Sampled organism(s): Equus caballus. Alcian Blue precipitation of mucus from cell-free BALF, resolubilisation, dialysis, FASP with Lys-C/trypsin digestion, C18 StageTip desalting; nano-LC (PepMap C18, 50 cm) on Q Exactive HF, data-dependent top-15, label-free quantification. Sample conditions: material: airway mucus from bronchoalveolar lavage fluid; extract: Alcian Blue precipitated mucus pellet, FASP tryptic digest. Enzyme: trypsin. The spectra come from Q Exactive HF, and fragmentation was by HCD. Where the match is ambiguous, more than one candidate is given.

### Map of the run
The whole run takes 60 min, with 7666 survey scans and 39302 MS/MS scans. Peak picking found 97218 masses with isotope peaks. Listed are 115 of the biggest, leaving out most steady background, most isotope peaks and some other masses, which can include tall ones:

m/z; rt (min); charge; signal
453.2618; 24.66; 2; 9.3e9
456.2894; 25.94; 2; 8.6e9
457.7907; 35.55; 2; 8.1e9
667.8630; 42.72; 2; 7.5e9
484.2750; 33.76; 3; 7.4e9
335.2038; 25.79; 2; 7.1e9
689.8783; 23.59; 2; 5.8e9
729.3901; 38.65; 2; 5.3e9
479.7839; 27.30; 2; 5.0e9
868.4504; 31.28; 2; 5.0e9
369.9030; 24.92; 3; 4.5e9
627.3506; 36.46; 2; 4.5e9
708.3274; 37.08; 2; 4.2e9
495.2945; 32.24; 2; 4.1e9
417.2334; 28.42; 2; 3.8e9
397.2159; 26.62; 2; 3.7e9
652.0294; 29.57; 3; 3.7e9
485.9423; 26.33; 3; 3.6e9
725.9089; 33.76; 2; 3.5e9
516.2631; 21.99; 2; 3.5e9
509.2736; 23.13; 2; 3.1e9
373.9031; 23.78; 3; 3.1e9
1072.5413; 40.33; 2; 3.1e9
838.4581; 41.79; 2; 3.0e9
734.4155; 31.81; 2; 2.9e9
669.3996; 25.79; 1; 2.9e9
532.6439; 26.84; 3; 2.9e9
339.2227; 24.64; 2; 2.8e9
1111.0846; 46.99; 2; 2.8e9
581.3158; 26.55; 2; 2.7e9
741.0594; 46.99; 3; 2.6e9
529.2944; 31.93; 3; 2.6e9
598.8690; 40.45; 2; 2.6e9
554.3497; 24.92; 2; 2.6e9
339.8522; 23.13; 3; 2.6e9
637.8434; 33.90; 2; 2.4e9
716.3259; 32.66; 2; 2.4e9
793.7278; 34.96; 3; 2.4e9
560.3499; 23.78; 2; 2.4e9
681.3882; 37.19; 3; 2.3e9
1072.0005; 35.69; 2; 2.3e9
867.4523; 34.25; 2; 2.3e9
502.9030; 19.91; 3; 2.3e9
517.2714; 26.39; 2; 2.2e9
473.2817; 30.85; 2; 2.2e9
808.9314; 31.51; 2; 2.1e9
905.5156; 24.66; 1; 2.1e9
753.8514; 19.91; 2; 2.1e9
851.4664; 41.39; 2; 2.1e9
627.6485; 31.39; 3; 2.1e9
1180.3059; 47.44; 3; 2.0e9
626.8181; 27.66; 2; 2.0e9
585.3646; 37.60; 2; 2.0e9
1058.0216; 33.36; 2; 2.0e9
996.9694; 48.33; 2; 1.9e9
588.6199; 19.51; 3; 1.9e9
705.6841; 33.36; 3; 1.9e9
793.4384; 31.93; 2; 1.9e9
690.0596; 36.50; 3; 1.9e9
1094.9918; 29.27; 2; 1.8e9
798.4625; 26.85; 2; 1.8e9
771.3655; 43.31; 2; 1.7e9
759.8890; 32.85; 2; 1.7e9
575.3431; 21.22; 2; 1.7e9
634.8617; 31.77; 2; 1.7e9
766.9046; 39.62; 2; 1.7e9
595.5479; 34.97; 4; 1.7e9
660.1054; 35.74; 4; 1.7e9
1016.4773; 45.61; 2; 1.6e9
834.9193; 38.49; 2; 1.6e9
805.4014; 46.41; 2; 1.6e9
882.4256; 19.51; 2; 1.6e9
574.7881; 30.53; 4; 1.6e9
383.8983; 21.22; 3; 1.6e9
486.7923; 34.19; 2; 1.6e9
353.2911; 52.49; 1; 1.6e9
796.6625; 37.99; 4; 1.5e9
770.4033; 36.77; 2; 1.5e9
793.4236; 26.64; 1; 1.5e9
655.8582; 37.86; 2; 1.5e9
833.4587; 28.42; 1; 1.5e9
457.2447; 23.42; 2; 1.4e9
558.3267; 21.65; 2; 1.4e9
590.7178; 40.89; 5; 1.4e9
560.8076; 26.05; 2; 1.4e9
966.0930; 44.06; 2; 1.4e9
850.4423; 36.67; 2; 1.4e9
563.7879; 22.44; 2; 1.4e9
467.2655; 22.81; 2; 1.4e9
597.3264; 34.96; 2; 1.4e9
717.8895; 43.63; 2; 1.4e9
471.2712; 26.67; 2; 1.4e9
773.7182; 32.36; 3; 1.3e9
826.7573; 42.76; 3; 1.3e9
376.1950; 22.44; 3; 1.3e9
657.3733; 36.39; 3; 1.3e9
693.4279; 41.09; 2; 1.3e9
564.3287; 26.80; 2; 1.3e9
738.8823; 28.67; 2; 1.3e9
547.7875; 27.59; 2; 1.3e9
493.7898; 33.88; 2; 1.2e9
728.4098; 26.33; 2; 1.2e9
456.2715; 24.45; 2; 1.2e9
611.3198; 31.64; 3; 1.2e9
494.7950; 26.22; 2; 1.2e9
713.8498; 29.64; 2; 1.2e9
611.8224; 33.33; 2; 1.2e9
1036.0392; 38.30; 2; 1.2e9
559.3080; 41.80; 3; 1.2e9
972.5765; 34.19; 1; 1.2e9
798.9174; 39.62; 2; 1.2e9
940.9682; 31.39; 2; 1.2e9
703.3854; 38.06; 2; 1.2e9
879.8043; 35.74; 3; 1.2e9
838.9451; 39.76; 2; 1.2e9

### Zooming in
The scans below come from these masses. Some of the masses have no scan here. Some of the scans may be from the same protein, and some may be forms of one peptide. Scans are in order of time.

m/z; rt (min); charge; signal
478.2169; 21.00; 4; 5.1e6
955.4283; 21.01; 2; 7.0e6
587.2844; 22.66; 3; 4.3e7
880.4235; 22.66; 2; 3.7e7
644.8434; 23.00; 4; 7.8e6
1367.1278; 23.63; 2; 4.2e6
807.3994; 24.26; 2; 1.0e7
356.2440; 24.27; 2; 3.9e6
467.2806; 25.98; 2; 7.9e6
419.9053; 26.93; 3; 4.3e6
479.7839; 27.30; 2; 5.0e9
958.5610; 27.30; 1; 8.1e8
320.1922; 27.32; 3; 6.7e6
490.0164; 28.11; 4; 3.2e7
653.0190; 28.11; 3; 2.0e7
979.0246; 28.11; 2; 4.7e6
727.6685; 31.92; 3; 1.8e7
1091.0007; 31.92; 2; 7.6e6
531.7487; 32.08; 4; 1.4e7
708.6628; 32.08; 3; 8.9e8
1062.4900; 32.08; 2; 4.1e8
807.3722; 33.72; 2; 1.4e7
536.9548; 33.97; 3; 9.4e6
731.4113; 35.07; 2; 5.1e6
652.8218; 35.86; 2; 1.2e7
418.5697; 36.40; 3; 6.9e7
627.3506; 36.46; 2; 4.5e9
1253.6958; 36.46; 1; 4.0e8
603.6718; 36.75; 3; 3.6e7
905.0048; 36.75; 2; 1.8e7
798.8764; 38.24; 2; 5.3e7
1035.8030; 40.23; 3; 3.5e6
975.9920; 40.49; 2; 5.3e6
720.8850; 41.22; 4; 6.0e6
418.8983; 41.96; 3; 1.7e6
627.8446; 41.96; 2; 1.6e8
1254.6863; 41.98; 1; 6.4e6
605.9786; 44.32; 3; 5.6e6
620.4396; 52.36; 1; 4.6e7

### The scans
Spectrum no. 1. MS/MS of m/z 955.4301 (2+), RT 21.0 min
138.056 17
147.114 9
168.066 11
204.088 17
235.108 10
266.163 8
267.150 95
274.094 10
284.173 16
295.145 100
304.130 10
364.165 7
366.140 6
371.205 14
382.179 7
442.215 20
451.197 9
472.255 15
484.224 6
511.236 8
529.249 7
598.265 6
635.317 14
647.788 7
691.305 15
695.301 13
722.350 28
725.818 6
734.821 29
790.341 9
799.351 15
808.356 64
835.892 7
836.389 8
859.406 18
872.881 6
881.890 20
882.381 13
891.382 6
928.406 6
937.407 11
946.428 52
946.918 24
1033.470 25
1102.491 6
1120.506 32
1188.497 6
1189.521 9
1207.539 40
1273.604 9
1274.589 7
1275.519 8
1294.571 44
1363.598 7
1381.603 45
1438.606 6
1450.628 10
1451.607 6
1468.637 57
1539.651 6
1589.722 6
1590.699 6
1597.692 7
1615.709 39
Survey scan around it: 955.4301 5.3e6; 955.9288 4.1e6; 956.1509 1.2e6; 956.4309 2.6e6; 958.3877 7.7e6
Ions assigned: 147.11 [y1], 284.17 [y2], 371.21 [y3], 472.26 [y4], 635.32 [y5], 722.35 [y6], 859.41 [y7], 1033.47 [y9], 1120.51 [y10], 1207.54 [y11], 1294.57 [y12], 647.79 [y12(2+)], 1381.60 [y13], 691.31 [y13(2+)], 1468.64 [y14], 734.82 [y14(2+)], 1615.71 [y15], 808.36 [y15(2+)], 881.89 [y16(2+)], 295.15 [b2], 442.22 [b3], 529.25 [b4], 790.34 [b7], 1188.50 [b11], 1275.52 [b12], 1438.61 [b13], 1539.65 [b14], 882.38 [b16(2+)], 266.16 [y2-H2O], 1102.49 [y10-H2O], 1189.52 [y11-H2O], 1363.60 [y13-H2O], 1450.63 [y14-H2O], 1451.61 [y14-NH3], 725.82 [y14-H2O(2+)], 1597.69 [y15-H2O], 799.35 [y15-H2O(2+)], 872.88 [y16-H2O(2+)], 511.24 [b4-H2O], 598.27 [b5-H2O], 267.15 [a2], 946.92 [parent-NH3(2+)], 235.11 [FS internal], 364.17 [FFS-H2O internal], 382.18 [FFS internal]
Candidate sequences:
#1 FFFSSSSSSSHSYTSHK [99%]

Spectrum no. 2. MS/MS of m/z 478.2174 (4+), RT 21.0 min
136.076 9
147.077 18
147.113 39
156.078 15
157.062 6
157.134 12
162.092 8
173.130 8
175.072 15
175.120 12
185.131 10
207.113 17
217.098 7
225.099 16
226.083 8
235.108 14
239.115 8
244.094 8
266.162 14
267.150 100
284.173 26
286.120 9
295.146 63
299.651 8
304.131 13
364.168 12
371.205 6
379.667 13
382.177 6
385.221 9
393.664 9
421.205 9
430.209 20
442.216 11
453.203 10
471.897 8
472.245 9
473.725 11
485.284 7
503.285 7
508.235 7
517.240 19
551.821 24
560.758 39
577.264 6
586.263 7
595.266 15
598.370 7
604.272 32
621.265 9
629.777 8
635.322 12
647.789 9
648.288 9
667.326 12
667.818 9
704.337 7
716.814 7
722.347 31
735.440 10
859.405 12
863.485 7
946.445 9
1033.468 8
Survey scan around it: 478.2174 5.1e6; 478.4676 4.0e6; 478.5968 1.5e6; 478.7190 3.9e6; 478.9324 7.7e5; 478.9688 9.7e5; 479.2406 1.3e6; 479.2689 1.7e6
The same neutral mass as scan 1, in a different charge state and at about the same time. The peaks in common include scan 1's y1, y2, y3, y5, y6, y7, y9 and y12(2+).
Ions assigned: 147.11 [y1], 284.17 [y2], 371.21 [y3], 635.32 [y5], 722.35 [y6], 859.41 [y7], 430.21 [y7(2+)], 946.45 [y8], 473.73 [y8(2+)], 1033.47 [y9], 517.24 [y9(2+)], 560.76 [y10(2+)], 604.27 [y11(2+)], 647.79 [y12(2+)], 295.15 [b2], 442.22 [b3], 266.16 [y2-H2O], 704.34 [y6-H2O], 421.21 [y7-H2O(2+)], 508.24 [y9-H2O(2+)], 595.27 [y11-H2O(2+)], 267.15 [a2], 147.08 [SS-CO internal], 157.06 [SS-H2O internal], 175.07 [SS internal], 207.11 [FS-CO internal], 217.10 [FS-H2O internal], 225.10 [SH internal], 235.11 [FS internal], 364.17 [FFS-H2O internal], 382.18 [FFS internal], 136.08 [imm Y], 648.29 [y12(2+) 13C]
Candidate sequences:
#1 FFFSSSSSSSHSYTSHK [99%]

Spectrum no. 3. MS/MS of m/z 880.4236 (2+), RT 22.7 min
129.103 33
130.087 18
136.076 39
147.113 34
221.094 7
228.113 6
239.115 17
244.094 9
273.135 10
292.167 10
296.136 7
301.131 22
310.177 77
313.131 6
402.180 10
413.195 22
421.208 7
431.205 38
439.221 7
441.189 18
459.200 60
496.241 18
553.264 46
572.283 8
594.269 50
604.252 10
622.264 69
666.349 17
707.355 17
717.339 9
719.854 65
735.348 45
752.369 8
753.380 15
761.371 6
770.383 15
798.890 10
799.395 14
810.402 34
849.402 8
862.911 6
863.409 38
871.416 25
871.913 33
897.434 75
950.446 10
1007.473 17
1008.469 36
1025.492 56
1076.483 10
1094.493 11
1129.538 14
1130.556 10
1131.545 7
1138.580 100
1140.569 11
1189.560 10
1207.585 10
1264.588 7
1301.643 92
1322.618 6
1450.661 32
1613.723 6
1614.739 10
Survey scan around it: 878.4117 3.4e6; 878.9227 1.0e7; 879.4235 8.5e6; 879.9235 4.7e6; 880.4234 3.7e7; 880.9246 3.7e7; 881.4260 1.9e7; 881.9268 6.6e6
Ions assigned: 147.11 [y1], 310.18 [y2], 439.22 [y3], 496.24 [y4], 553.26 [y5], 666.35 [y6], 753.38 [y7], 810.40 [y8], 897.43 [y9], 1025.49 [y10], 1138.58 [y11], 1301.64 [y12], 719.85 [y13(2+)], 770.38 [y14(2+)], 798.89 [y15(2+)], 221.09 [b2], 459.20 [b4], 622.26 [b5], 735.35 [b6], 863.41 [b7], 950.45 [b8], 1094.49 [b10], 1207.59 [b11], 1450.66 [b14], 1613.72 [b15], 129.10 [y1-H2O], 130.09 [y1-NH3], 292.17 [y2-H2O], 421.21 [y3-H2O], 1008.47 [y10-NH3], 761.37 [y14-H2O(2+)], 441.19 [b4-H2O], 604.25 [b5-H2O], 717.34 [b6-H2O], 1076.48 [b10-H2O], 1189.56 [b11-H2O], 431.21 [a4], 594.27 [a5], 707.36 [a6], 871.42 [parent-H2O(2+)], 871.91 [parent-NH3(2+)], 239.12 [TH internal], 244.09 [GGE internal], 273.14 [HY-CO internal], 296.14 [GTH internal], 301.13 [HY internal], 402.18 [THY internal], 136.08 [imm Y], 799.40 [y15(2+) 13C], 1614.74 [b15 13C]
Candidate sequences:
#1 YGTHYLQSGSLGGEYK [99%]

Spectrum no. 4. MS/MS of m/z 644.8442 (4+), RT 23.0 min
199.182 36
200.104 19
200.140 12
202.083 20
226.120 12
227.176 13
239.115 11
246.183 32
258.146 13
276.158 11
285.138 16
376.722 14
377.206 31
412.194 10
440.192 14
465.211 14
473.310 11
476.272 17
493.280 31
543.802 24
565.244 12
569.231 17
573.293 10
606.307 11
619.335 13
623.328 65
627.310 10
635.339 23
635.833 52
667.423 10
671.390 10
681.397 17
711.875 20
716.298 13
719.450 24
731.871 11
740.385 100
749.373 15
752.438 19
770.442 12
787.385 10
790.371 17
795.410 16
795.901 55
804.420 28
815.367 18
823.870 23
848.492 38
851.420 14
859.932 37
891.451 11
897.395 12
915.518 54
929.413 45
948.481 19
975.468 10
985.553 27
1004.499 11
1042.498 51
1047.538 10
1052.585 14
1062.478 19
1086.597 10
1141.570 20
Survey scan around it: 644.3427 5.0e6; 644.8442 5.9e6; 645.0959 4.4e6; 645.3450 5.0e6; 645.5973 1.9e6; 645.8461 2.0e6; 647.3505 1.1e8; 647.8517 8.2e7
Ions assigned: 276.16 [y2], 377.21 [y3], 476.27 [y4], 915.52 [y9], 1052.59 [y10], 619.34 [y12(2+)], 711.88 [y14(2+)], 740.39 [y15(2+)], 804.42 [y16(2+)], 227.18 [b2], 770.44 [b8], 258.15 [y2-H2O], 731.87 [y15-NH3(2+)], 795.41 [y16-H2O(2+)], 795.90 [y16-NH3(2+)], 859.93 [y17-NH3(2+)], 681.40 [b7-H2O], 752.44 [b8-H2O], 199.18 [a2]
Candidate sequences:
#1 LLQTAATAAQQGGQANHPTAAVVTEK [90%]

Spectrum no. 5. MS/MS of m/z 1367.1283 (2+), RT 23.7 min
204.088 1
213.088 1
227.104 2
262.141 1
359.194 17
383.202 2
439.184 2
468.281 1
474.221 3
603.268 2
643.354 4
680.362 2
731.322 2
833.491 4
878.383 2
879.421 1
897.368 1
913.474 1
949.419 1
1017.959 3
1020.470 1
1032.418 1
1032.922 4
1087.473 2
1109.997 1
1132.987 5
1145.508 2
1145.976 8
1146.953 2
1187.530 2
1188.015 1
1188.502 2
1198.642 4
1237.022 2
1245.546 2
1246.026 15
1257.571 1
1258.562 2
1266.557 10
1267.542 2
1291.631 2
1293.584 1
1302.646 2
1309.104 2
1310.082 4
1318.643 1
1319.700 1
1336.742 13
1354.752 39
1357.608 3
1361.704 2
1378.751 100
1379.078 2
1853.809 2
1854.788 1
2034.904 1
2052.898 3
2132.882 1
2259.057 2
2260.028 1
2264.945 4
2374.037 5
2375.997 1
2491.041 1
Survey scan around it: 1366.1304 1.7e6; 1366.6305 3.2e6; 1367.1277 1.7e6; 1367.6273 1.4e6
Ions assigned: no assignments
Candidate sequences: no confident match

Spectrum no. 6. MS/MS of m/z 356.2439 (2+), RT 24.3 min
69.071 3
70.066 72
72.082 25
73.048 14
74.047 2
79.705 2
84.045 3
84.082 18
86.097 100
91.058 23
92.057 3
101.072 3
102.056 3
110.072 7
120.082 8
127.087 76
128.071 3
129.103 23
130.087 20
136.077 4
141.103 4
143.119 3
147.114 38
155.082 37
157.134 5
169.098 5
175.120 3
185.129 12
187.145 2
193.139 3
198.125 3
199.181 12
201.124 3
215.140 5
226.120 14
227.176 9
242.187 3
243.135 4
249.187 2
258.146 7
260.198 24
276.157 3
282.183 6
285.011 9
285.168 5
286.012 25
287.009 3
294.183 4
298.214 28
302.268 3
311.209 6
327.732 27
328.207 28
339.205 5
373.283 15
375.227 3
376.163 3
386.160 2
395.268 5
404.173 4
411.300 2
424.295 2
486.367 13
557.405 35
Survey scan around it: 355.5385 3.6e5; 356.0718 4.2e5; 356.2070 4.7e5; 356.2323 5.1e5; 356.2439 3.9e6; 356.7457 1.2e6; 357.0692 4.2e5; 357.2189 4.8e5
Ions assigned: 147.11 [y1], 260.20 [y2], 373.28 [y3], 486.37 [y4], 557.41 [y5], 327.73 [y6(2+)], 155.08 [b2], 226.12 [b3], 339.21 [b4], 129.10 [y1-H2O], 130.09 [y1-NH3], 242.19 [y2-H2O], 127.09 [a2], 198.13 [a3], 311.21 [a4], 141.10 [PA-CO internal], 157.13 [AI-CO internal], 169.10 [PA internal], 185.13 [AI internal], 199.18 [IL-CO internal], 227.18 [IL internal], 282.18 [PAI internal], 298.21 [AIL internal], 395.27 [PAIL internal], 411.30 [AILI internal], 70.07 [imm P], 84.08 [imm K-NH3], 86.10 [imm L/I]
Candidate sequences:
#1 GPAILIK [99%]

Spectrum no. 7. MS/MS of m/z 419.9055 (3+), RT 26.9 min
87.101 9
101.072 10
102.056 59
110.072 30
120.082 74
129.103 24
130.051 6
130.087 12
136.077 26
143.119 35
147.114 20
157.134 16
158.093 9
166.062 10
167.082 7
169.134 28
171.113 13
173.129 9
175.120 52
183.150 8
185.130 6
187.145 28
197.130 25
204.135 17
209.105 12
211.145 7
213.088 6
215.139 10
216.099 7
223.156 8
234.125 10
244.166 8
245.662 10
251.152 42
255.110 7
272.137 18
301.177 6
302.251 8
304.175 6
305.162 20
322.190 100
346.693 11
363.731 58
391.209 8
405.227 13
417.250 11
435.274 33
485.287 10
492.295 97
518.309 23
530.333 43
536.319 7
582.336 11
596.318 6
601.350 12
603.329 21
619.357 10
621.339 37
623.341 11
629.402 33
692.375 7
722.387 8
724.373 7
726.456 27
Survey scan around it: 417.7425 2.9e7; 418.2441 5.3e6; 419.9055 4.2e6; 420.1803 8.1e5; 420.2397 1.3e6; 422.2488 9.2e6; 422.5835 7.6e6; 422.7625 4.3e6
Ions assigned: 175.12 [y1], 492.30 [y4], 621.34 [y5], 722.39 [y6], 251.15 [b2], 322.19 [b3], 435.27 [b4], 536.32 [b5], 158.09 [y1-NH3], 305.16 [y2-NH3], 603.33 [y5-H2O], 304.18 [b3-H2O], 518.31 [b5-H2O], 619.36 [b6-H2O], 223.16 [a2], 143.12 [GI-CO internal], 157.13 [AL-CO internal], 171.11 [GI internal], 185.13 [AL internal], 187.15 [LT-CO internal], 197.13 [LT-H2O internal], 209.11 [HA internal], 215.14 [LT internal], 102.06 [imm E], 110.07 [imm H], 120.08 [imm F]
Candidate sequences:
#1 LHALTTEGIFR [99%]

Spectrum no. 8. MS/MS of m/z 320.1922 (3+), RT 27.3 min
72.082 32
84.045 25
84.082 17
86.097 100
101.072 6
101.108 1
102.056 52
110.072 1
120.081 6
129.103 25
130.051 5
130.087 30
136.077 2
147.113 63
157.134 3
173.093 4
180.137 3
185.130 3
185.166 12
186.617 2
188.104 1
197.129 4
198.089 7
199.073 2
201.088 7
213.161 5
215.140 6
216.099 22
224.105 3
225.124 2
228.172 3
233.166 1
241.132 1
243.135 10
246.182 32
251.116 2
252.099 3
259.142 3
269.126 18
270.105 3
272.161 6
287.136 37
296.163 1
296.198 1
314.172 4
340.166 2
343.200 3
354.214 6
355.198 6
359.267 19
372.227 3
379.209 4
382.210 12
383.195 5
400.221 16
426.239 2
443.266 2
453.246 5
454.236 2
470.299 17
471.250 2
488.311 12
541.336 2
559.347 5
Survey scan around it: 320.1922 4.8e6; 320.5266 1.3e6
Ions assigned: 147.11 [y1], 246.18 [y2], 359.27 [y3], 180.14 [y3(2+)], 488.31 [y4], 559.35 [y5], 216.10 [b2], 287.14 [b3], 400.22 [b4], 129.10 [y1-H2O], 130.09 [y1-NH3], 228.17 [y2-H2O], 470.30 [y4-H2O], 541.34 [y5-H2O], 198.09 [b2-H2O], 199.07 [b2-NH3], 269.13 [b3-H2O], 382.21 [b4-H2O], 383.20 [b4-NH3], 453.25 [b5-H2O], 454.24 [b5-NH3], 101.07 [a1], 188.10 [a2], 259.14 [a3], 372.23 [a4], 157.13 [AL-CO internal], 173.09 [AE-CO internal], 185.13 [AL internal], 185.17 [LV-CO internal], 201.09 [AE internal], 213.16 [LV internal], 215.14 [EL-CO internal], 225.12 [EL-H2O internal], 243.14 [EL internal], 272.16 [SAL internal], 296.16 [LAE-H2O internal], 314.17 [LAE internal], 343.20 [SALA internal], 72.08 [imm V], 84.05 [imm E-H2O], 84.08 [imm K-NH3], 86.10 [imm L/I], 101.11 [imm K], 102.06 [imm E]
Candidate sequences:
#1 QSALAELVK [99%]

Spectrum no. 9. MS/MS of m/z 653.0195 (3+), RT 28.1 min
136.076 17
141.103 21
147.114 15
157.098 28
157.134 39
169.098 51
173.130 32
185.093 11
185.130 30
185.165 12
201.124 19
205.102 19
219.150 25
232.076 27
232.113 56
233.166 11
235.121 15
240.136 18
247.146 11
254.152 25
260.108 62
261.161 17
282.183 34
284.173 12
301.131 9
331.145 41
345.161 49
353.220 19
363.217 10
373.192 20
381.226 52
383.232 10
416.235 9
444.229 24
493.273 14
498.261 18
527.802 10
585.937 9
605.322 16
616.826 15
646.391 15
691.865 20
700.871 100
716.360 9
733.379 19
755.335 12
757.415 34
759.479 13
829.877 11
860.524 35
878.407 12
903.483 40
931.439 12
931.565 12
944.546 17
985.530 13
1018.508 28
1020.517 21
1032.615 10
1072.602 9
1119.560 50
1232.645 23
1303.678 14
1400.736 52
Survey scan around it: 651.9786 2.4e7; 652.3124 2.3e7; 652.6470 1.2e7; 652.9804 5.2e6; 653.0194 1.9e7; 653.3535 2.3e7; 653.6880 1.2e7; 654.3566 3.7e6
Ions assigned: 147.11 [y1], 284.17 [y2], 381.23 [y3], 605.32 [y5], 733.38 [y6], 903.48 [y8], 1018.51 [y9], 1119.56 [y10], 1232.65 [y11], 616.83 [y11(2+)], 1303.68 [y12], 1400.74 [y13], 700.87 [y13(2+)], 757.42 [y14(2+)], 185.13 [b2], 345.16 [b3], 444.23 [b4], 363.22 [y3-H2O], 691.87 [y13-H2O(2+)], 157.13 [a2], 416.24 [a4], 141.10 [PA-CO internal], 169.10 [PA internal], 232.08 [AC[Carbamidomethyl] internal], 232.11 [C[Carbamidomethyl]V-CO internal], 235.12 [HP internal], 260.11 [C[Carbamidomethyl]V internal], 282.18 [LPA internal], 331.15 [AC[Carbamidomethyl]V internal], 373.19 [C[Carbamidomethyl]VL internal], 383.23 [PALT internal], 498.26 [PALTD internal]
Candidate sequences:
#1 IAC[Carbamidomethyl]VLPALTDGIQSHPHK [99%]

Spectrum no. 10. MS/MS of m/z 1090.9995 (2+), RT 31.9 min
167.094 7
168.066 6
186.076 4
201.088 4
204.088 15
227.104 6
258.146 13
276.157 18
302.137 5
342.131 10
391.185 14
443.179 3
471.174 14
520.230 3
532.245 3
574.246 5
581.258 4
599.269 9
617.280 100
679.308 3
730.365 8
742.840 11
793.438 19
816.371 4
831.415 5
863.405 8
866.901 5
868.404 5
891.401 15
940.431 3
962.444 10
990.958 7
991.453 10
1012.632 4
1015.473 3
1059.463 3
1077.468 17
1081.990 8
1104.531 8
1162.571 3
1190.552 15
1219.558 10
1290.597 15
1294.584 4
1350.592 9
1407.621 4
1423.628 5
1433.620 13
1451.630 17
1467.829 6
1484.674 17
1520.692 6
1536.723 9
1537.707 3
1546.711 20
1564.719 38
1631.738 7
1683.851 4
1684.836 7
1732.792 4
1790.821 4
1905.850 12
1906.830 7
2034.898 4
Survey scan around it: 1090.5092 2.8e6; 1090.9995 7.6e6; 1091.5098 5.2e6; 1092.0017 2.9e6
Ions assigned: 276.16 [y2], 391.19 [y3], 520.23 [y4], 617.28 [y5], 730.37 [y6], 831.42 [y7], 991.45 [y8], 1104.53 [y9], 1219.56 [y10], 1290.60 [y11], 1484.67 [y12], 742.84 [y12(2+)], 1631.74 [y13], 816.37 [y13(2+)], 1732.79 [y14], 866.90 [y14(2+)], 940.43 [y15(2+)], 990.96 [y16(2+)], 201.09 [b2], 302.14 [b3], 891.40 [b7], 962.44 [b8], 1077.47 [b9], 1190.55 [b10], 1350.59 [b11], 1451.63 [b12], 1564.72 [b13], 1790.82 [b15], 1905.85 [b16], 2034.90 [b17], 258.15 [y2-H2O], 599.27 [y5-H2O], 532.25 [b5-H2O], 679.31 [b6-H2O], 1059.46 [b9-H2O], 1433.62 [b12-H2O], 1546.71 [b13-H2O], 863.41 [a7], 1536.72 [a13], 1081.99 [parent-H2O(2+)], 227.10 [PE internal], 342.13 [PED internal], 471.17 [PEDE internal]
Candidate sequences:
#1 AETFTFH[Carbamidomethyl]ADIC[Carbamidomethyl]TLPEDEK [90%]

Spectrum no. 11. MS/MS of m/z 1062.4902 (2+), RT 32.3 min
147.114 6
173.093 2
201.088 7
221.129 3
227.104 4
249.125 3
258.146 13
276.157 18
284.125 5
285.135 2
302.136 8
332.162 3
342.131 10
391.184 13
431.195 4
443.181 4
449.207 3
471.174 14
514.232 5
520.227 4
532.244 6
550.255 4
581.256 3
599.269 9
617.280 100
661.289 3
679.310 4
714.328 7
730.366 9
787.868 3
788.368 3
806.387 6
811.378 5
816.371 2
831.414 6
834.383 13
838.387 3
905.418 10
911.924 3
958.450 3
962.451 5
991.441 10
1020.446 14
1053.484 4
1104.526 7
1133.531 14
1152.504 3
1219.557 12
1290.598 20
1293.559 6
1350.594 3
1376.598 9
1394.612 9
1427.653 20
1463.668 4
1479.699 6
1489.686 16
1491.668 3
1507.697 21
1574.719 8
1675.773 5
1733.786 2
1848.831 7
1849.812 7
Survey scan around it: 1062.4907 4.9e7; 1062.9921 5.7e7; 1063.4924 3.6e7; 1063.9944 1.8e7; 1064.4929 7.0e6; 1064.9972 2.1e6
Compared with scan 10, the neutral mass is about 57.02 Da lighter. The peaks in common include that scan's y4, y5, y6, y7, y8, y9, y10 and y11. Shifted by that mass: scan 10's b7 to 834.38, b8 to 905.42, b9 to 1020.45, b10 to 1133.53, b11 to 1293.56.
Ions assigned: 147.11 [y1], 276.16 [y2], 391.18 [y3], 520.23 [y4], 617.28 [y5], 730.37 [y6], 831.41 [y7], 991.44 [y8], 1104.53 [y9], 1219.56 [y10], 1290.60 [y11], 1427.65 [y12], 714.33 [y12(2+)], 1574.72 [y13], 787.87 [y13(2+)], 1675.77 [y14], 838.39 [y14(2+)], 911.92 [y15(2+)], 962.45 [y16(2+)], 201.09 [b2], 302.14 [b3], 449.21 [b4], 550.26 [b5], 834.38 [b7], 905.42 [b8], 1020.45 [b9], 1133.53 [b10], 1293.56 [b11], 1394.61 [b12], 1507.70 [b13], 1733.79 [b15], 1848.83 [b16], 258.15 [y2-H2O], 599.27 [y5-H2O], 284.13 [b3-H2O], 431.20 [b4-H2O], 532.24 [b5-H2O], 679.31 [b6-H2O], 816.37 [b7-H2O], 1376.60 [b12-H2O], 1489.69 [b13-H2O], 173.09 [a2], 806.39 [a7], 1479.70 [a13], 1053.48 [parent-H2O(2+)], 221.13 [TF-CO internal], 227.10 [PE internal], 249.13 [TF internal], 285.14 [FH internal], 342.13 [PED internal], 471.17 [PEDE internal], 788.37 [y13(2+) 13C]
Candidate sequences:
#1 AETFTFHADIC[Carbamidomethyl]TLPEDEK [99%]

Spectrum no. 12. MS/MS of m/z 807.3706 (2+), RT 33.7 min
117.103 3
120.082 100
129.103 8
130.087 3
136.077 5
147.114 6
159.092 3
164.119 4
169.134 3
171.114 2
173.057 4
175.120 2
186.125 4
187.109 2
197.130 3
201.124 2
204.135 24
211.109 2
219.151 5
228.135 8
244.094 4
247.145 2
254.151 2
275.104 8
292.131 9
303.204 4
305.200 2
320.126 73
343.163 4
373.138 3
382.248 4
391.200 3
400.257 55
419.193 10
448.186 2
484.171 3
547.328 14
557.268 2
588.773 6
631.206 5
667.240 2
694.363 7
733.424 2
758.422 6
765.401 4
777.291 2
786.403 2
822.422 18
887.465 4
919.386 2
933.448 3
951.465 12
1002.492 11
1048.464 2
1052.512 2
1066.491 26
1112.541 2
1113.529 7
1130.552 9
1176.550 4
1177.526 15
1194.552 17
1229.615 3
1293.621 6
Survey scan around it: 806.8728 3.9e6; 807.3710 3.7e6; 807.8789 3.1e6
Ions assigned: 147.11 [y1], 204.14 [y2], 303.20 [y3], 400.26 [y4], 547.33 [y5], 694.36 [y6], 765.40 [y7], 822.42 [y8], 951.47 [y9], 1066.49 [y10], 1194.55 [y11], 1293.62 [y12], 173.06 [b2], 320.13 [b3], 419.19 [b4], 919.39 [b9], 129.10 [y1-H2O], 130.09 [y1-NH3], 186.13 [y2-H2O], 187.11 [y2-NH3], 382.25 [y4-H2O], 758.42 [y8-CH4SO], 887.47 [y9-CH4SO], 933.45 [y9-H2O], 1002.49 [y10-CH4SO], 1130.55 [y11-CH4SO], 1176.55 [y11-H2O], 1177.53 [y11-NH3], 588.77 [y11-H2O(2+)], 1229.62 [y12-CH4SO], 292.13 [a3], 391.20 [a4], 169.13 [PV-CO internal], 197.13 [PV internal], 219.15 [FV-CO internal], 228.14 [VQ internal], 244.09 [QD internal], 247.15 [FV internal], 254.15 [PVG internal], 343.16 [VQD internal], 373.14 [QDE internal], 120.08 [imm F]
Candidate sequences:
#1 DGFVQDEGAM[Oxidation]FPVGK selected as M+1 [99%]

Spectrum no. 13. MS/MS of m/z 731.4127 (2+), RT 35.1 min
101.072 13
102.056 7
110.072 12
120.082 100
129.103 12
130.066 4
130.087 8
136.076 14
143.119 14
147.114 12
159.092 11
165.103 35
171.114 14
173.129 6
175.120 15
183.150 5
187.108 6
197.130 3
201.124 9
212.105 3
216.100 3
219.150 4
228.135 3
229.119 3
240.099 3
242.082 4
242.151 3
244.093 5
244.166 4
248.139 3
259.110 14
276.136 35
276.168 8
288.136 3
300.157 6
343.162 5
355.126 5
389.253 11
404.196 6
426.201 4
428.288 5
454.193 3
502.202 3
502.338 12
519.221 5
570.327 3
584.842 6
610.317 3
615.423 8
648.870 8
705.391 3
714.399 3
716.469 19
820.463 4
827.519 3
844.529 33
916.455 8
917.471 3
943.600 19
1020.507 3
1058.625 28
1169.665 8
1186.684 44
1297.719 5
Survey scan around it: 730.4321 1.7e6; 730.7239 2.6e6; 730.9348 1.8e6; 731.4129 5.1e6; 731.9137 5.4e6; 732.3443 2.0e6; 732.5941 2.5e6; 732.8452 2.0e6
Ions assigned: 175.12 [y1], 276.17 [y2], 389.25 [y3], 502.34 [y4], 615.42 [y5], 716.47 [y6], 844.53 [y7], 943.60 [y8], 1058.63 [y9], 1186.68 [y10], 276.14 [b2], 404.20 [b3], 519.22 [b4], 1169.67 [y10-NH3], 584.84 [y10-H2O(2+)], 1297.72 [y11-NH3], 648.87 [y11-H2O(2+)], 259.11 [b2-NH3], 248.14 [a2], 216.10 [QD-CO internal], 228.14 [VQ internal], 244.09 [QD internal], 343.16 [QDV internal], 101.07 [imm Q], 120.08 [imm F]
Candidate sequences:
#1 FQQDVQTLLLTR [99%]

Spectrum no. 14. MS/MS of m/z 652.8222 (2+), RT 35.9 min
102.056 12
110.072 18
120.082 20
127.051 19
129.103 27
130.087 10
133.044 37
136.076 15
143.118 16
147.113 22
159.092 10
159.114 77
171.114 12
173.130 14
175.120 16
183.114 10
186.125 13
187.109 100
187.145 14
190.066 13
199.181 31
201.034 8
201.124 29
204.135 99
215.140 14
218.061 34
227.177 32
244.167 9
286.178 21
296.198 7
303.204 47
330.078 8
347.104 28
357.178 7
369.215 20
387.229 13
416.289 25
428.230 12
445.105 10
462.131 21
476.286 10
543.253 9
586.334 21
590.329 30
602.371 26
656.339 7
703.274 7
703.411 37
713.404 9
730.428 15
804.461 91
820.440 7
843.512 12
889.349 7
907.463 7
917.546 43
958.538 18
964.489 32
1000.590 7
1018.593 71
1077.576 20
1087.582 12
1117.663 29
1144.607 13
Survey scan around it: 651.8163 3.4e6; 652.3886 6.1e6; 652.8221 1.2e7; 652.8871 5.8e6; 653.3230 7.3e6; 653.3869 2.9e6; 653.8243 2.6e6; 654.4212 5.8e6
Ions assigned: 147.11 [y1], 204.14 [y2], 303.20 [y3], 416.29 [y4], 602.37 [y5], 730.43 [y6], 843.51 [y7], 958.54 [y8], 1087.58 [y9], 1144.61 [y10], 218.06 [b2], 347.10 [b3], 462.13 [b4], 703.27 [b6], 889.35 [b7], 129.10 [y1-H2O], 130.09 [y1-NH3], 186.13 [y2-H2O], 187.11 [y2-NH3], 286.18 [y3-NH3], 713.40 [y6-NH3], 133.04 [a1], 190.07 [a2], 357.18 [DLQ internal], 428.23 [LQW internal], 102.06 [imm E], 159.09 [imm W]
Candidate sequences:
#1 C[Carbamidomethyl]GEDLQWLVGK [99%]

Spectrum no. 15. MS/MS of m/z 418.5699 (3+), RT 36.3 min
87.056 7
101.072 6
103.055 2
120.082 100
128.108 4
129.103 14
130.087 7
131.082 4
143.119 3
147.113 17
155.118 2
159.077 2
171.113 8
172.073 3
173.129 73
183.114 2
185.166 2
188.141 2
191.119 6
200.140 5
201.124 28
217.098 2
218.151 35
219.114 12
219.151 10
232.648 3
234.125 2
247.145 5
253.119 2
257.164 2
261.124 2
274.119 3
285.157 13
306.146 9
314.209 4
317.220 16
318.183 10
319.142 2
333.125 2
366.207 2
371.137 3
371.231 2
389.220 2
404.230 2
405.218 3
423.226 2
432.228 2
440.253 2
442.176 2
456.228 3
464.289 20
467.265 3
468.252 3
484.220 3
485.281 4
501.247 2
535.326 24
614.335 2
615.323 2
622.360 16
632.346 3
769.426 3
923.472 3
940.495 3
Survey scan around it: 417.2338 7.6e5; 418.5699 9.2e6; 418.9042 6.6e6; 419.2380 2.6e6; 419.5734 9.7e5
Ions assigned: 147.11 [y1], 218.15 [y2], 317.22 [y3], 464.29 [y4], 232.65 [y4(2+)], 535.33 [y5], 622.36 [y6], 769.43 [y7], 940.50 [y9], 201.12 [b2], 314.21 [b3], 371.23 [b4], 632.35 [b6], 129.10 [y1-H2O], 130.09 [y1-NH3], 200.14 [y2-H2O], 923.47 [y9-NH3], 183.11 [b2-H2O], 467.27 [b5-H2O], 468.25 [b5-NH3], 614.34 [b6-H2O], 173.13 [a2], 131.08 [SA-CO internal], 143.12 [LG-CO internal], 159.08 [SA internal], 171.11 [LG internal], 172.07 [GN internal], 191.12 [AF-CO internal], 219.11 [AF internal], 219.15 [FV-CO internal], 247.15 [FV internal], 285.16 [LGN internal], 306.15 [FSA internal], 318.18 [AFV internal], 319.14 [GNF internal], 389.22 [AFVA internal], 405.22 [SAFV internal], 432.23 [LGNF internal], 87.06 [imm N], 120.08 [imm F]
Candidate sequences:
#1 TVLGNFSAFVAK [99%]

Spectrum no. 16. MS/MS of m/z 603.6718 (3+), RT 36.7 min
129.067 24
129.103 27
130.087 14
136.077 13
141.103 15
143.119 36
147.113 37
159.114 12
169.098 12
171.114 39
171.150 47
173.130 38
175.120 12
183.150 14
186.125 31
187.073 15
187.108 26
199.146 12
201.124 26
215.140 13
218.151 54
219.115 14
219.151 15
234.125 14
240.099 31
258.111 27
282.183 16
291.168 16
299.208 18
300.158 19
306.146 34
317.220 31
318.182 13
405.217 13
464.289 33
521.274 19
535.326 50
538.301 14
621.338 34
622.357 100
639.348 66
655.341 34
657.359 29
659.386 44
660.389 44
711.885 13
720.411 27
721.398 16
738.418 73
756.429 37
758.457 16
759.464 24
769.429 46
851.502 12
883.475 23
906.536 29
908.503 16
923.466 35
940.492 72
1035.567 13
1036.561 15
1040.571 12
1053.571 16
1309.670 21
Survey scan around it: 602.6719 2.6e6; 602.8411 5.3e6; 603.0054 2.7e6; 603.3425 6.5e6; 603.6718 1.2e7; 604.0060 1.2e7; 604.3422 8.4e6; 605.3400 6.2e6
Compared with scan 15, this peptide measures about 555.31 Da heavier. The peaks in common include scan 15's y1, y2, y3, y4, y5, y6, y7 and y9. Moved by the same mass: scan 15's b2 to 756.43 (b6 here).
Ions assigned: 147.11 [y1], 218.15 [y2], 317.22 [y3], 159.11 [y3(2+)], 464.29 [y4], 535.33 [y5], 622.36 [y6], 769.43 [y7], 883.48 [y8], 940.49 [y9], 1053.57 [y10], 258.11 [b2], 657.36 [b5], 756.43 [b6], 1040.57 [b9], 129.10 [y1-H2O], 130.09 [y1-NH3], 201.12 [y2-NH3], 299.21 [y3-H2O], 923.47 [y9-NH3], 1035.57 [y10-H2O], 1036.56 [y10-NH3], 240.10 [b2-H2O], 538.30 [b4-H2O], 639.35 [b5-H2O], 738.42 [b6-H2O], 851.50 [b7-H2O], 143.12 [LG-CO internal], 171.11 [LG internal], 219.12 [AF internal], 306.15 [FSA internal], 318.18 [AFV internal], 405.22 [SAFV internal]
Candidate sequences:
#1 EQLK[Carbamidomethyl]TVLGNFSAFVAK [75%]

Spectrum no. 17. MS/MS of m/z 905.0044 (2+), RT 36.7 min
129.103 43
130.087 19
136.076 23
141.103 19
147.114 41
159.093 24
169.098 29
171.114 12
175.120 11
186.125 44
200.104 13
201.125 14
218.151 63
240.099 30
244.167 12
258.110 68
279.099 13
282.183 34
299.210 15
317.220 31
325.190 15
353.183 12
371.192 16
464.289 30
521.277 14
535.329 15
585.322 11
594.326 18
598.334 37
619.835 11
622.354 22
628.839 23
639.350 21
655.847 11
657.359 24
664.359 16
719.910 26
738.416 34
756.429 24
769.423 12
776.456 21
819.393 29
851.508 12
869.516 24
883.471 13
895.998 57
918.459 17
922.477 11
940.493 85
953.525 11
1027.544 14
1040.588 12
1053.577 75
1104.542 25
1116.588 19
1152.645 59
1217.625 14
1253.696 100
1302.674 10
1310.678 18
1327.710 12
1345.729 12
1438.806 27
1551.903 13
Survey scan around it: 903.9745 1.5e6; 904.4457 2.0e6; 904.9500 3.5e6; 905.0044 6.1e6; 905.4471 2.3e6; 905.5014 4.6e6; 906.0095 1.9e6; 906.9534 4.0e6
Compared with scan 15, the neutral mass is about 555.31 Da heavier. Shared peaks include scan 15's y1, y2, y3, y4, y5, y6, y7 and y9. Shifted by that mass: that scan's b2 to 756.43 (b6 here), b3 to 869.52 (b7 here).
Ions assigned: 147.11 [y1], 218.15 [y2], 317.22 [y3], 464.29 [y4], 535.33 [y5], 622.35 [y6], 769.42 [y7], 883.47 [y8], 940.49 [y9], 1053.58 [y10], 1152.65 [y11], 1253.70 [y12], 1438.81 [y13], 719.91 [y13(2+)], 1551.90 [y14], 776.46 [y14(2+)], 258.11 [b2], 371.19 [b3], 657.36 [b5], 756.43 [b6], 869.52 [b7], 1040.59 [b9], 594.33 [b10(2+)], 1345.73 [b12], 129.10 [y1-H2O], 130.09 [y1-NH3], 201.13 [y2-NH3], 299.21 [y3-H2O], 922.48 [y9-H2O], 240.10 [b2-H2O], 353.18 [b3-H2O], 639.35 [b5-H2O], 738.42 [b6-H2O], 851.51 [b7-H2O], 585.32 [b10-H2O(2+)], 628.84 [b11-H2O(2+)], 1327.71 [b12-H2O], 664.36 [b12-H2O(2+)], 896.00 [parent-H2O(2+)], 171.11 [LG internal]
Candidate sequences:
#1 EQLK[Carbamidomethyl]TVLGNFSAFVAK [75%]

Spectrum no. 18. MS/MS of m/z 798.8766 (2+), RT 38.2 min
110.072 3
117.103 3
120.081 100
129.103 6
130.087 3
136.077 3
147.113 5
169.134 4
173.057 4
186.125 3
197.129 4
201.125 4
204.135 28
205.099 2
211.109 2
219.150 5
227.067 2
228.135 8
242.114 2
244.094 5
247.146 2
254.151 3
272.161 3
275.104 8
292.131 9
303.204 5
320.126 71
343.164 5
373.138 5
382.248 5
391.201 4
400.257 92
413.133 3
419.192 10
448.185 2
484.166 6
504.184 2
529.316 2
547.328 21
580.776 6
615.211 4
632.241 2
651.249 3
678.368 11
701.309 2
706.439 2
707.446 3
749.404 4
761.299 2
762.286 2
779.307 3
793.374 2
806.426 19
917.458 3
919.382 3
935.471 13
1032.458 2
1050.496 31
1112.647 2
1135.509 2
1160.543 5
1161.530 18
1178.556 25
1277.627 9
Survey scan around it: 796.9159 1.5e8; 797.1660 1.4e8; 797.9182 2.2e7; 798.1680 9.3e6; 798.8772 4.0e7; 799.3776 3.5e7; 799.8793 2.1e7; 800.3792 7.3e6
Ions assigned: 147.11 [y1], 204.14 [y2], 303.20 [y3], 400.26 [y4], 547.33 [y5], 678.37 [y6], 749.40 [y7], 806.43 [y8], 935.47 [y9], 1050.50 [y10], 1178.56 [y11], 1277.63 [y12], 173.06 [b2], 320.13 [b3], 419.19 [b4], 919.38 [b9], 129.10 [y1-H2O], 130.09 [y1-NH3], 186.13 [y2-H2O], 382.25 [y4-H2O], 917.46 [y9-H2O], 1160.54 [y11-H2O], 1161.53 [y11-NH3], 580.78 [y11-H2O(2+)], 292.13 [a3], 391.20 [a4], 169.13 [PV-CO internal], 197.13 [PV internal], 205.10 [GF internal], 219.15 [FV-CO internal], 228.14 [VQ internal], 244.09 [QD internal], 247.15 [FV internal], 254.15 [PVG internal], 343.16 [VQD internal], 373.14 [QDE internal], 120.08 [imm F]
Candidate sequences:
#1 DGFVQDEGAMFPVGK [99%]

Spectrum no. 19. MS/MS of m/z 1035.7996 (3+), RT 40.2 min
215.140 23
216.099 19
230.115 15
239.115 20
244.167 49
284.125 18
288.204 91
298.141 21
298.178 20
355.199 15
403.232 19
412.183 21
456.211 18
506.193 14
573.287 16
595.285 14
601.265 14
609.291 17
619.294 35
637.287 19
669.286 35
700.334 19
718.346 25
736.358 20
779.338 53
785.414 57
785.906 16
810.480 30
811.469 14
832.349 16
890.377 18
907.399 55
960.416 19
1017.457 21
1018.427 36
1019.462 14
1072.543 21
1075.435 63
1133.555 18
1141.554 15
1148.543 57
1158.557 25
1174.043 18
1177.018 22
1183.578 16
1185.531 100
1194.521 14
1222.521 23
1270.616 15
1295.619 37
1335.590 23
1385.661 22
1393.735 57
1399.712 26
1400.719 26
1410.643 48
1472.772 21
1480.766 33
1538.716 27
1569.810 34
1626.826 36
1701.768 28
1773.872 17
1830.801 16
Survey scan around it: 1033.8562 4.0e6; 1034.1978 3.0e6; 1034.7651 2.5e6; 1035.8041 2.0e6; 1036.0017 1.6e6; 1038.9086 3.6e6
Ions assigned: 288.20 [y2], 403.23 [y3], 779.34 [y6], 907.40 [y7], 1148.54 [y9], 1295.62 [y10], 1410.64 [y11], 1538.72 [y12], 1701.77 [y13], 1830.80 [y14], 1185.53 [y20(2+)], 1385.66 [y24(2+)], 637.29 [b6], 736.36 [b7], 1019.46 [b10], 890.38 [y7-NH3], 1017.46 [y8-H2O], 1018.43 [y8-NH3], 1177.02 [y20-NH3(2+)], 506.19 [b5-H2O], 718.35 [b7-H2O], 609.29 [a6], 215.14 [TI internal], 284.13 [PGE internal], 412.18 [PGEQ internal]
Candidate sequences:
#1 YDGSTIVPGEQGAEYQDFIQQC[Carbamidomethyl]TDDIR [99%]

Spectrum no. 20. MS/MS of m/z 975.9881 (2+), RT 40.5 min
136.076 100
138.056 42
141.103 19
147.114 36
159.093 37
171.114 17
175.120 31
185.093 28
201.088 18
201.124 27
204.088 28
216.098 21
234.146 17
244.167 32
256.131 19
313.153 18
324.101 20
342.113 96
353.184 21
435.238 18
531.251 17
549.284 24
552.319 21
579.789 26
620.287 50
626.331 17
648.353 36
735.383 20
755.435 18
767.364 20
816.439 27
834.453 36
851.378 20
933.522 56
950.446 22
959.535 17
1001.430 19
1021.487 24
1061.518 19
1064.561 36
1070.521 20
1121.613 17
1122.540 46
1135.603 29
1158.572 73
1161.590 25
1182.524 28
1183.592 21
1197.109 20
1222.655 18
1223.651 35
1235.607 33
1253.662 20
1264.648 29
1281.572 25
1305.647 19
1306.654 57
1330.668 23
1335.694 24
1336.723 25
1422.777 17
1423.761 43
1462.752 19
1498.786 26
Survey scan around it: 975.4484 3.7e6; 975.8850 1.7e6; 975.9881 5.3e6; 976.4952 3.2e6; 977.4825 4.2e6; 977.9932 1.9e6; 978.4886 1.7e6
Ions assigned: 147.11 [y1], 234.15 [y2], 620.29 [y6], 767.36 [y7], 626.33 [b5], 159.09 [imm W]
Candidate sequences:
#1 FLLDHQWELFPSSDSK selected as M+2 [35%]
#2 FLLDHQ[Deamidated]WELFPSSDSK selected as M+1 [10%]
The 1 Da shift has two readings: isotope or deamidation.

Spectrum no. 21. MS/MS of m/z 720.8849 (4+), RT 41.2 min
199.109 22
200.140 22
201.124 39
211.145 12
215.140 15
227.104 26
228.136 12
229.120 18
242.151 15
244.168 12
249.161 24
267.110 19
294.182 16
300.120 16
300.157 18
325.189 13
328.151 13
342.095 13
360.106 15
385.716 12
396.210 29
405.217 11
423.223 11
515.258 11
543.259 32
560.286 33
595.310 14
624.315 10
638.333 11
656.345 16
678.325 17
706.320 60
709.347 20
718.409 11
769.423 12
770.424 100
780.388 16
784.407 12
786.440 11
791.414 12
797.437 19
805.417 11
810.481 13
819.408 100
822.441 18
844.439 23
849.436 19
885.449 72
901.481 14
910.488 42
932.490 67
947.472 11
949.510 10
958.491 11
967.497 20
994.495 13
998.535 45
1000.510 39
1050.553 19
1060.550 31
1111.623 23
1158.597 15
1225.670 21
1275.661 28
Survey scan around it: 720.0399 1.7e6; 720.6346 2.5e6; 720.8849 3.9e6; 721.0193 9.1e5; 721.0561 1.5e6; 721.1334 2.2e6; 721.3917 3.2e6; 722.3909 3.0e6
Ions assigned: 294.18 [y2], 423.22 [y3], 560.29 [y4], 770.42 [y6], 385.72 [y6(2+)], 885.45 [y7], 998.54 [y8], 1111.62 [y9], 1225.67 [y10], 718.41 [y12(2+)], 797.44 [y14(2+)], 910.49 [y16(2+)], 543.26 [b4], 706.32 [b5], 819.41 [b6], 932.49 [b7], 1060.55 [b8], 405.22 [y3-H2O], 656.35 [y5-NH3], 901.48 [y16-H2O(2+)], 249.16 [a2], 678.33 [a5], 791.41 [a6], 199.11 [PE-CO internal], 200.14 [LN-CO internal], 201.12 [ID-CO internal], 211.15 [PL internal], 227.10 [PE internal], 228.14 [LN internal], 229.12 [ID internal], 242.15 [LQ internal], 267.11 [EH internal], 325.19 [PLN internal], 328.15 [PET internal], 595.31 [PETGPL internal], 624.32 [PIHEF internal]
Candidate sequences:
#1 YIEHYILQPETGPLNLIDPIHEFK selected as M+1 [99%]

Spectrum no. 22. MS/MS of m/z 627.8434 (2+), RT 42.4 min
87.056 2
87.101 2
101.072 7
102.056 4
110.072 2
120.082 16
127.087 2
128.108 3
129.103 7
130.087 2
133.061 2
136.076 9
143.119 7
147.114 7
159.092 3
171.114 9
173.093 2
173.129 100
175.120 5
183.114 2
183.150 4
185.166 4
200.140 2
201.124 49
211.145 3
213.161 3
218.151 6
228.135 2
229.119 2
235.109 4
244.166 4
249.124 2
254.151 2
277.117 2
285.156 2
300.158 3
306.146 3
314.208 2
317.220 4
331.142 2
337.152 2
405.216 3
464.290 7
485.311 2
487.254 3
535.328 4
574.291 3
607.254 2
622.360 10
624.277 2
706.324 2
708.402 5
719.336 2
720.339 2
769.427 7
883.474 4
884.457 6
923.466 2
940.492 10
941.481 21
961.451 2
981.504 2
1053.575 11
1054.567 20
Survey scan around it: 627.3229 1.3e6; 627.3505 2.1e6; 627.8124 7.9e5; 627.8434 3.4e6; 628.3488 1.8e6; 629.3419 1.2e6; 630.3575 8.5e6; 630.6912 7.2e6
Relative to scan 15, the neutral mass is about 0.98 Da heavier. Recurring here: that scan's b3, y1, y2, y3, y4, y5, y6 and y7. Shifted by that mass: scan 15's y9 to 941.48.
Ions assigned: 147.11 [y1], 218.15 [y2], 317.22 [y3], 464.29 [y4], 535.33 [y5], 622.36 [y6], 769.43 [y7], 884.46 [y8], 941.48 [y9], 1054.57 [y10], 201.12 [b2], 314.21 [b3], 129.10 [y1-H2O], 130.09 [y1-NH3], 200.14 [y2-H2O], 923.47 [y9-H2O], 183.11 [b2-H2O], 173.13 [a2], 143.12 [LG-CO internal], 171.11 [LG internal], 185.17 [VL-CO internal], 213.16 [VL internal], 235.11 [FS internal], 306.15 [FSA internal], 405.22 [SAFV internal], 120.08 [imm F]
Candidate sequences:
#1 TVLGN[Deamidated]FSAFVAK [98%]

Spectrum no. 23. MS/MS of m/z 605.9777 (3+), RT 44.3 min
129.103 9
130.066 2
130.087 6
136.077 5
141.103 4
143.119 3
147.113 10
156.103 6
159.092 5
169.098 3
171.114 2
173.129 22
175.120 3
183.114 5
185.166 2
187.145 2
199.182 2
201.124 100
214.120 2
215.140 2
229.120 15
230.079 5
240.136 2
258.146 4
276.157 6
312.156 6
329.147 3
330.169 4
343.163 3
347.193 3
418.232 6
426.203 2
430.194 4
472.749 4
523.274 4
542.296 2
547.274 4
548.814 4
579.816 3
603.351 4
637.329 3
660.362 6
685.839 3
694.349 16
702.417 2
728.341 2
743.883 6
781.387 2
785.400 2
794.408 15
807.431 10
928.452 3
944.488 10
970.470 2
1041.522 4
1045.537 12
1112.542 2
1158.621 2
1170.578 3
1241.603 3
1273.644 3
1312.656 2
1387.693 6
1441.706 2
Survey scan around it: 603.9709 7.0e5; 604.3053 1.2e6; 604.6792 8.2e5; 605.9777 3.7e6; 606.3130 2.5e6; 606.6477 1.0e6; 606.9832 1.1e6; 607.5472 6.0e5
Ions assigned: 147.11 [y1], 276.16 [y2], 347.19 [y3], 418.23 [y4], 547.27 [y5], 660.36 [y6], 807.43 [y7], 944.49 [y8], 472.75 [y8(2+)], 1045.54 [y9], 523.27 [y9(2+)], 1158.62 [y10], 579.82 [y10(2+)], 1273.64 [y11], 637.33 [y11(2+)], 1387.69 [y12], 694.35 [y12(2+)], 743.88 [y13(2+)], 794.41 [y14(2+)], 229.12 [b2], 330.17 [b3], 129.10 [y1-H2O], 130.09 [y1-NH3], 258.15 [y2-H2O], 130.07 [y2-NH3(2+)], 685.84 [y12-NH3(2+)], 785.40 [y14-H2O(2+)], 312.16 [b3-H2O], 201.12 [a2], 187.15 [IT-CO internal], 214.12 [VN internal], 215.14 [IT internal], 230.08 [ND internal], 329.15 [VND internal], 343.16 [NDL internal], 430.19 [TVND internal]
Candidate sequences:
#1 DITVNDLTHFLEAAEK [99%]

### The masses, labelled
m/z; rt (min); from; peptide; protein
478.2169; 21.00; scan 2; FFFSSSSSSSHSYTSHK; Complement component C7 (A0A9L0TLN0)
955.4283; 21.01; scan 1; FFFSSSSSSSHSYTSHK; Complement component C7 (A0A9L0TLN0)
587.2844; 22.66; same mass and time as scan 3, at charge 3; YGTHYLQSGSLGGEYK; Complement component C7 (A0A9L0TLN0)
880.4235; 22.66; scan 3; YGTHYLQSGSLGGEYK; Complement component C7 (A0A9L0TLN0)
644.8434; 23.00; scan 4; LLQTAATAAQQGGQANHPTAAVVTEK; STAT3
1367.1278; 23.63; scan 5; unknown; -
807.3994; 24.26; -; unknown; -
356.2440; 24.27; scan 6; GPAILIK; SAMD9L
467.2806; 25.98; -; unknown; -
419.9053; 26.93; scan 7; LHALTTEGIFR; ARHGAP1
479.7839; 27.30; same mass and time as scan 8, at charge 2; QSALAELVK; ALB
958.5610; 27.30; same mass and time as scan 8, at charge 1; QSALAELVK; ALB
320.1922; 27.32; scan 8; QSALAELVK; ALB
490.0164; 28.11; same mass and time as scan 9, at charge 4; IAC[Carbamidomethyl]VLPALTDGIQSHPHK; Complement component C7 (A0A9L0TLN0)
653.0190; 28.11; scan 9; IAC[Carbamidomethyl]VLPALTDGIQSHPHK; Complement component C7 (A0A9L0TLN0)
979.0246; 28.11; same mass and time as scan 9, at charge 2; IAC[Carbamidomethyl]VLPALTDGIQSHPHK; Complement component C7 (A0A9L0TLN0)
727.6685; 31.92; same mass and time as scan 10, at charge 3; AETFTFH[Carbamidomethyl]ADIC[Carbamidomethyl]TLPEDEK; ALB
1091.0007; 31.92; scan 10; AETFTFH[Carbamidomethyl]ADIC[Carbamidomethyl]TLPEDEK; ALB
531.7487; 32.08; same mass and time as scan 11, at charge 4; AETFTFHADIC[Carbamidomethyl]TLPEDEK; ALB
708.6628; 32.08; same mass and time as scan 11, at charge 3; AETFTFHADIC[Carbamidomethyl]TLPEDEK; ALB
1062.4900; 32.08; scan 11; AETFTFHADIC[Carbamidomethyl]TLPEDEK; ALB
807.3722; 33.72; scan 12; DGFVQDEGAM[Oxidation]FPVGK selected as M+1; Complement component C7 (A0A9L0TLN0)
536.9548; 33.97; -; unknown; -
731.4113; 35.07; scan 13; FQQDVQTLLLTR; SAMD9L
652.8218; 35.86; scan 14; C[Carbamidomethyl]GEDLQWLVGK; Complement component C7 (A0A9L0TLN0)
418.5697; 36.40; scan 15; TVLGNFSAFVAK; ALB
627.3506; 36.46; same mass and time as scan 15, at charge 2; TVLGNFSAFVAK; ALB
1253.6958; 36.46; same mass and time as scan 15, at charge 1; TVLGNFSAFVAK; ALB
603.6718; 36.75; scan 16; EQLK[Carbamidomethyl]TVLGNFSAFVAK (uncertain); ALB, if the peptide is right
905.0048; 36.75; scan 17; EQLK[Carbamidomethyl]TVLGNFSAFVAK (uncertain); ALB, if the peptide is right
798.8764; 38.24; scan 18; DGFVQDEGAMFPVGK; Complement component C7 (A0A9L0TLN0)
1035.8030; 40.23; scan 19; YDGSTIVPGEQGAEYQDFIQQC[Carbamidomethyl]TDDIR; Coactosin-like protein (A0A9L0RPD7)
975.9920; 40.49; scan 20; FLLDHQWELFPSSDSK selected as M+2 (only a guess); ARHGAP1, if the peptide is right
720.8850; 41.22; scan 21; YIEHYILQPETGPLNLIDPIHEFK selected as M+1; SAMD9L
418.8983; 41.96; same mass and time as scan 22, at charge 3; TVLGN[Deamidated]FSAFVAK; ALB
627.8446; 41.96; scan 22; TVLGN[Deamidated]FSAFVAK; ALB
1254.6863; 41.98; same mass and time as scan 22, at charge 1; TVLGN[Deamidated]FSAFVAK; ALB
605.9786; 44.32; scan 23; DITVNDLTHFLEAAEK; SAMD9L
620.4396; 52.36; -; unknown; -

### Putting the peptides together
- Scans 1, 2, 3, 9, 12, 14 and 18: 5 peptides of Complement component C7 (C7, A0A9L0TLN0). These scans cover residues 436-452, 512-527, 792-806, 826-836 and 842-859 of its 1056 residues.
- Scans 6, 13, 21 and 23: 4 peptides of Sterile alpha motif domain-containing protein 9-like (SAMD9L, A0A9L0SSG5). These scans cover residues 82-88, 195-218, 1049-1060 and 1161-1176 of its 1603 residues.
- Scans 8, 10, 11, 15 and 22: 3 peptides of Albumin (ALB, P35747). These scans cover residues 527-544, 549-557 and 569-580 of its 607 residues. Scans 16 and 17 may belong here too.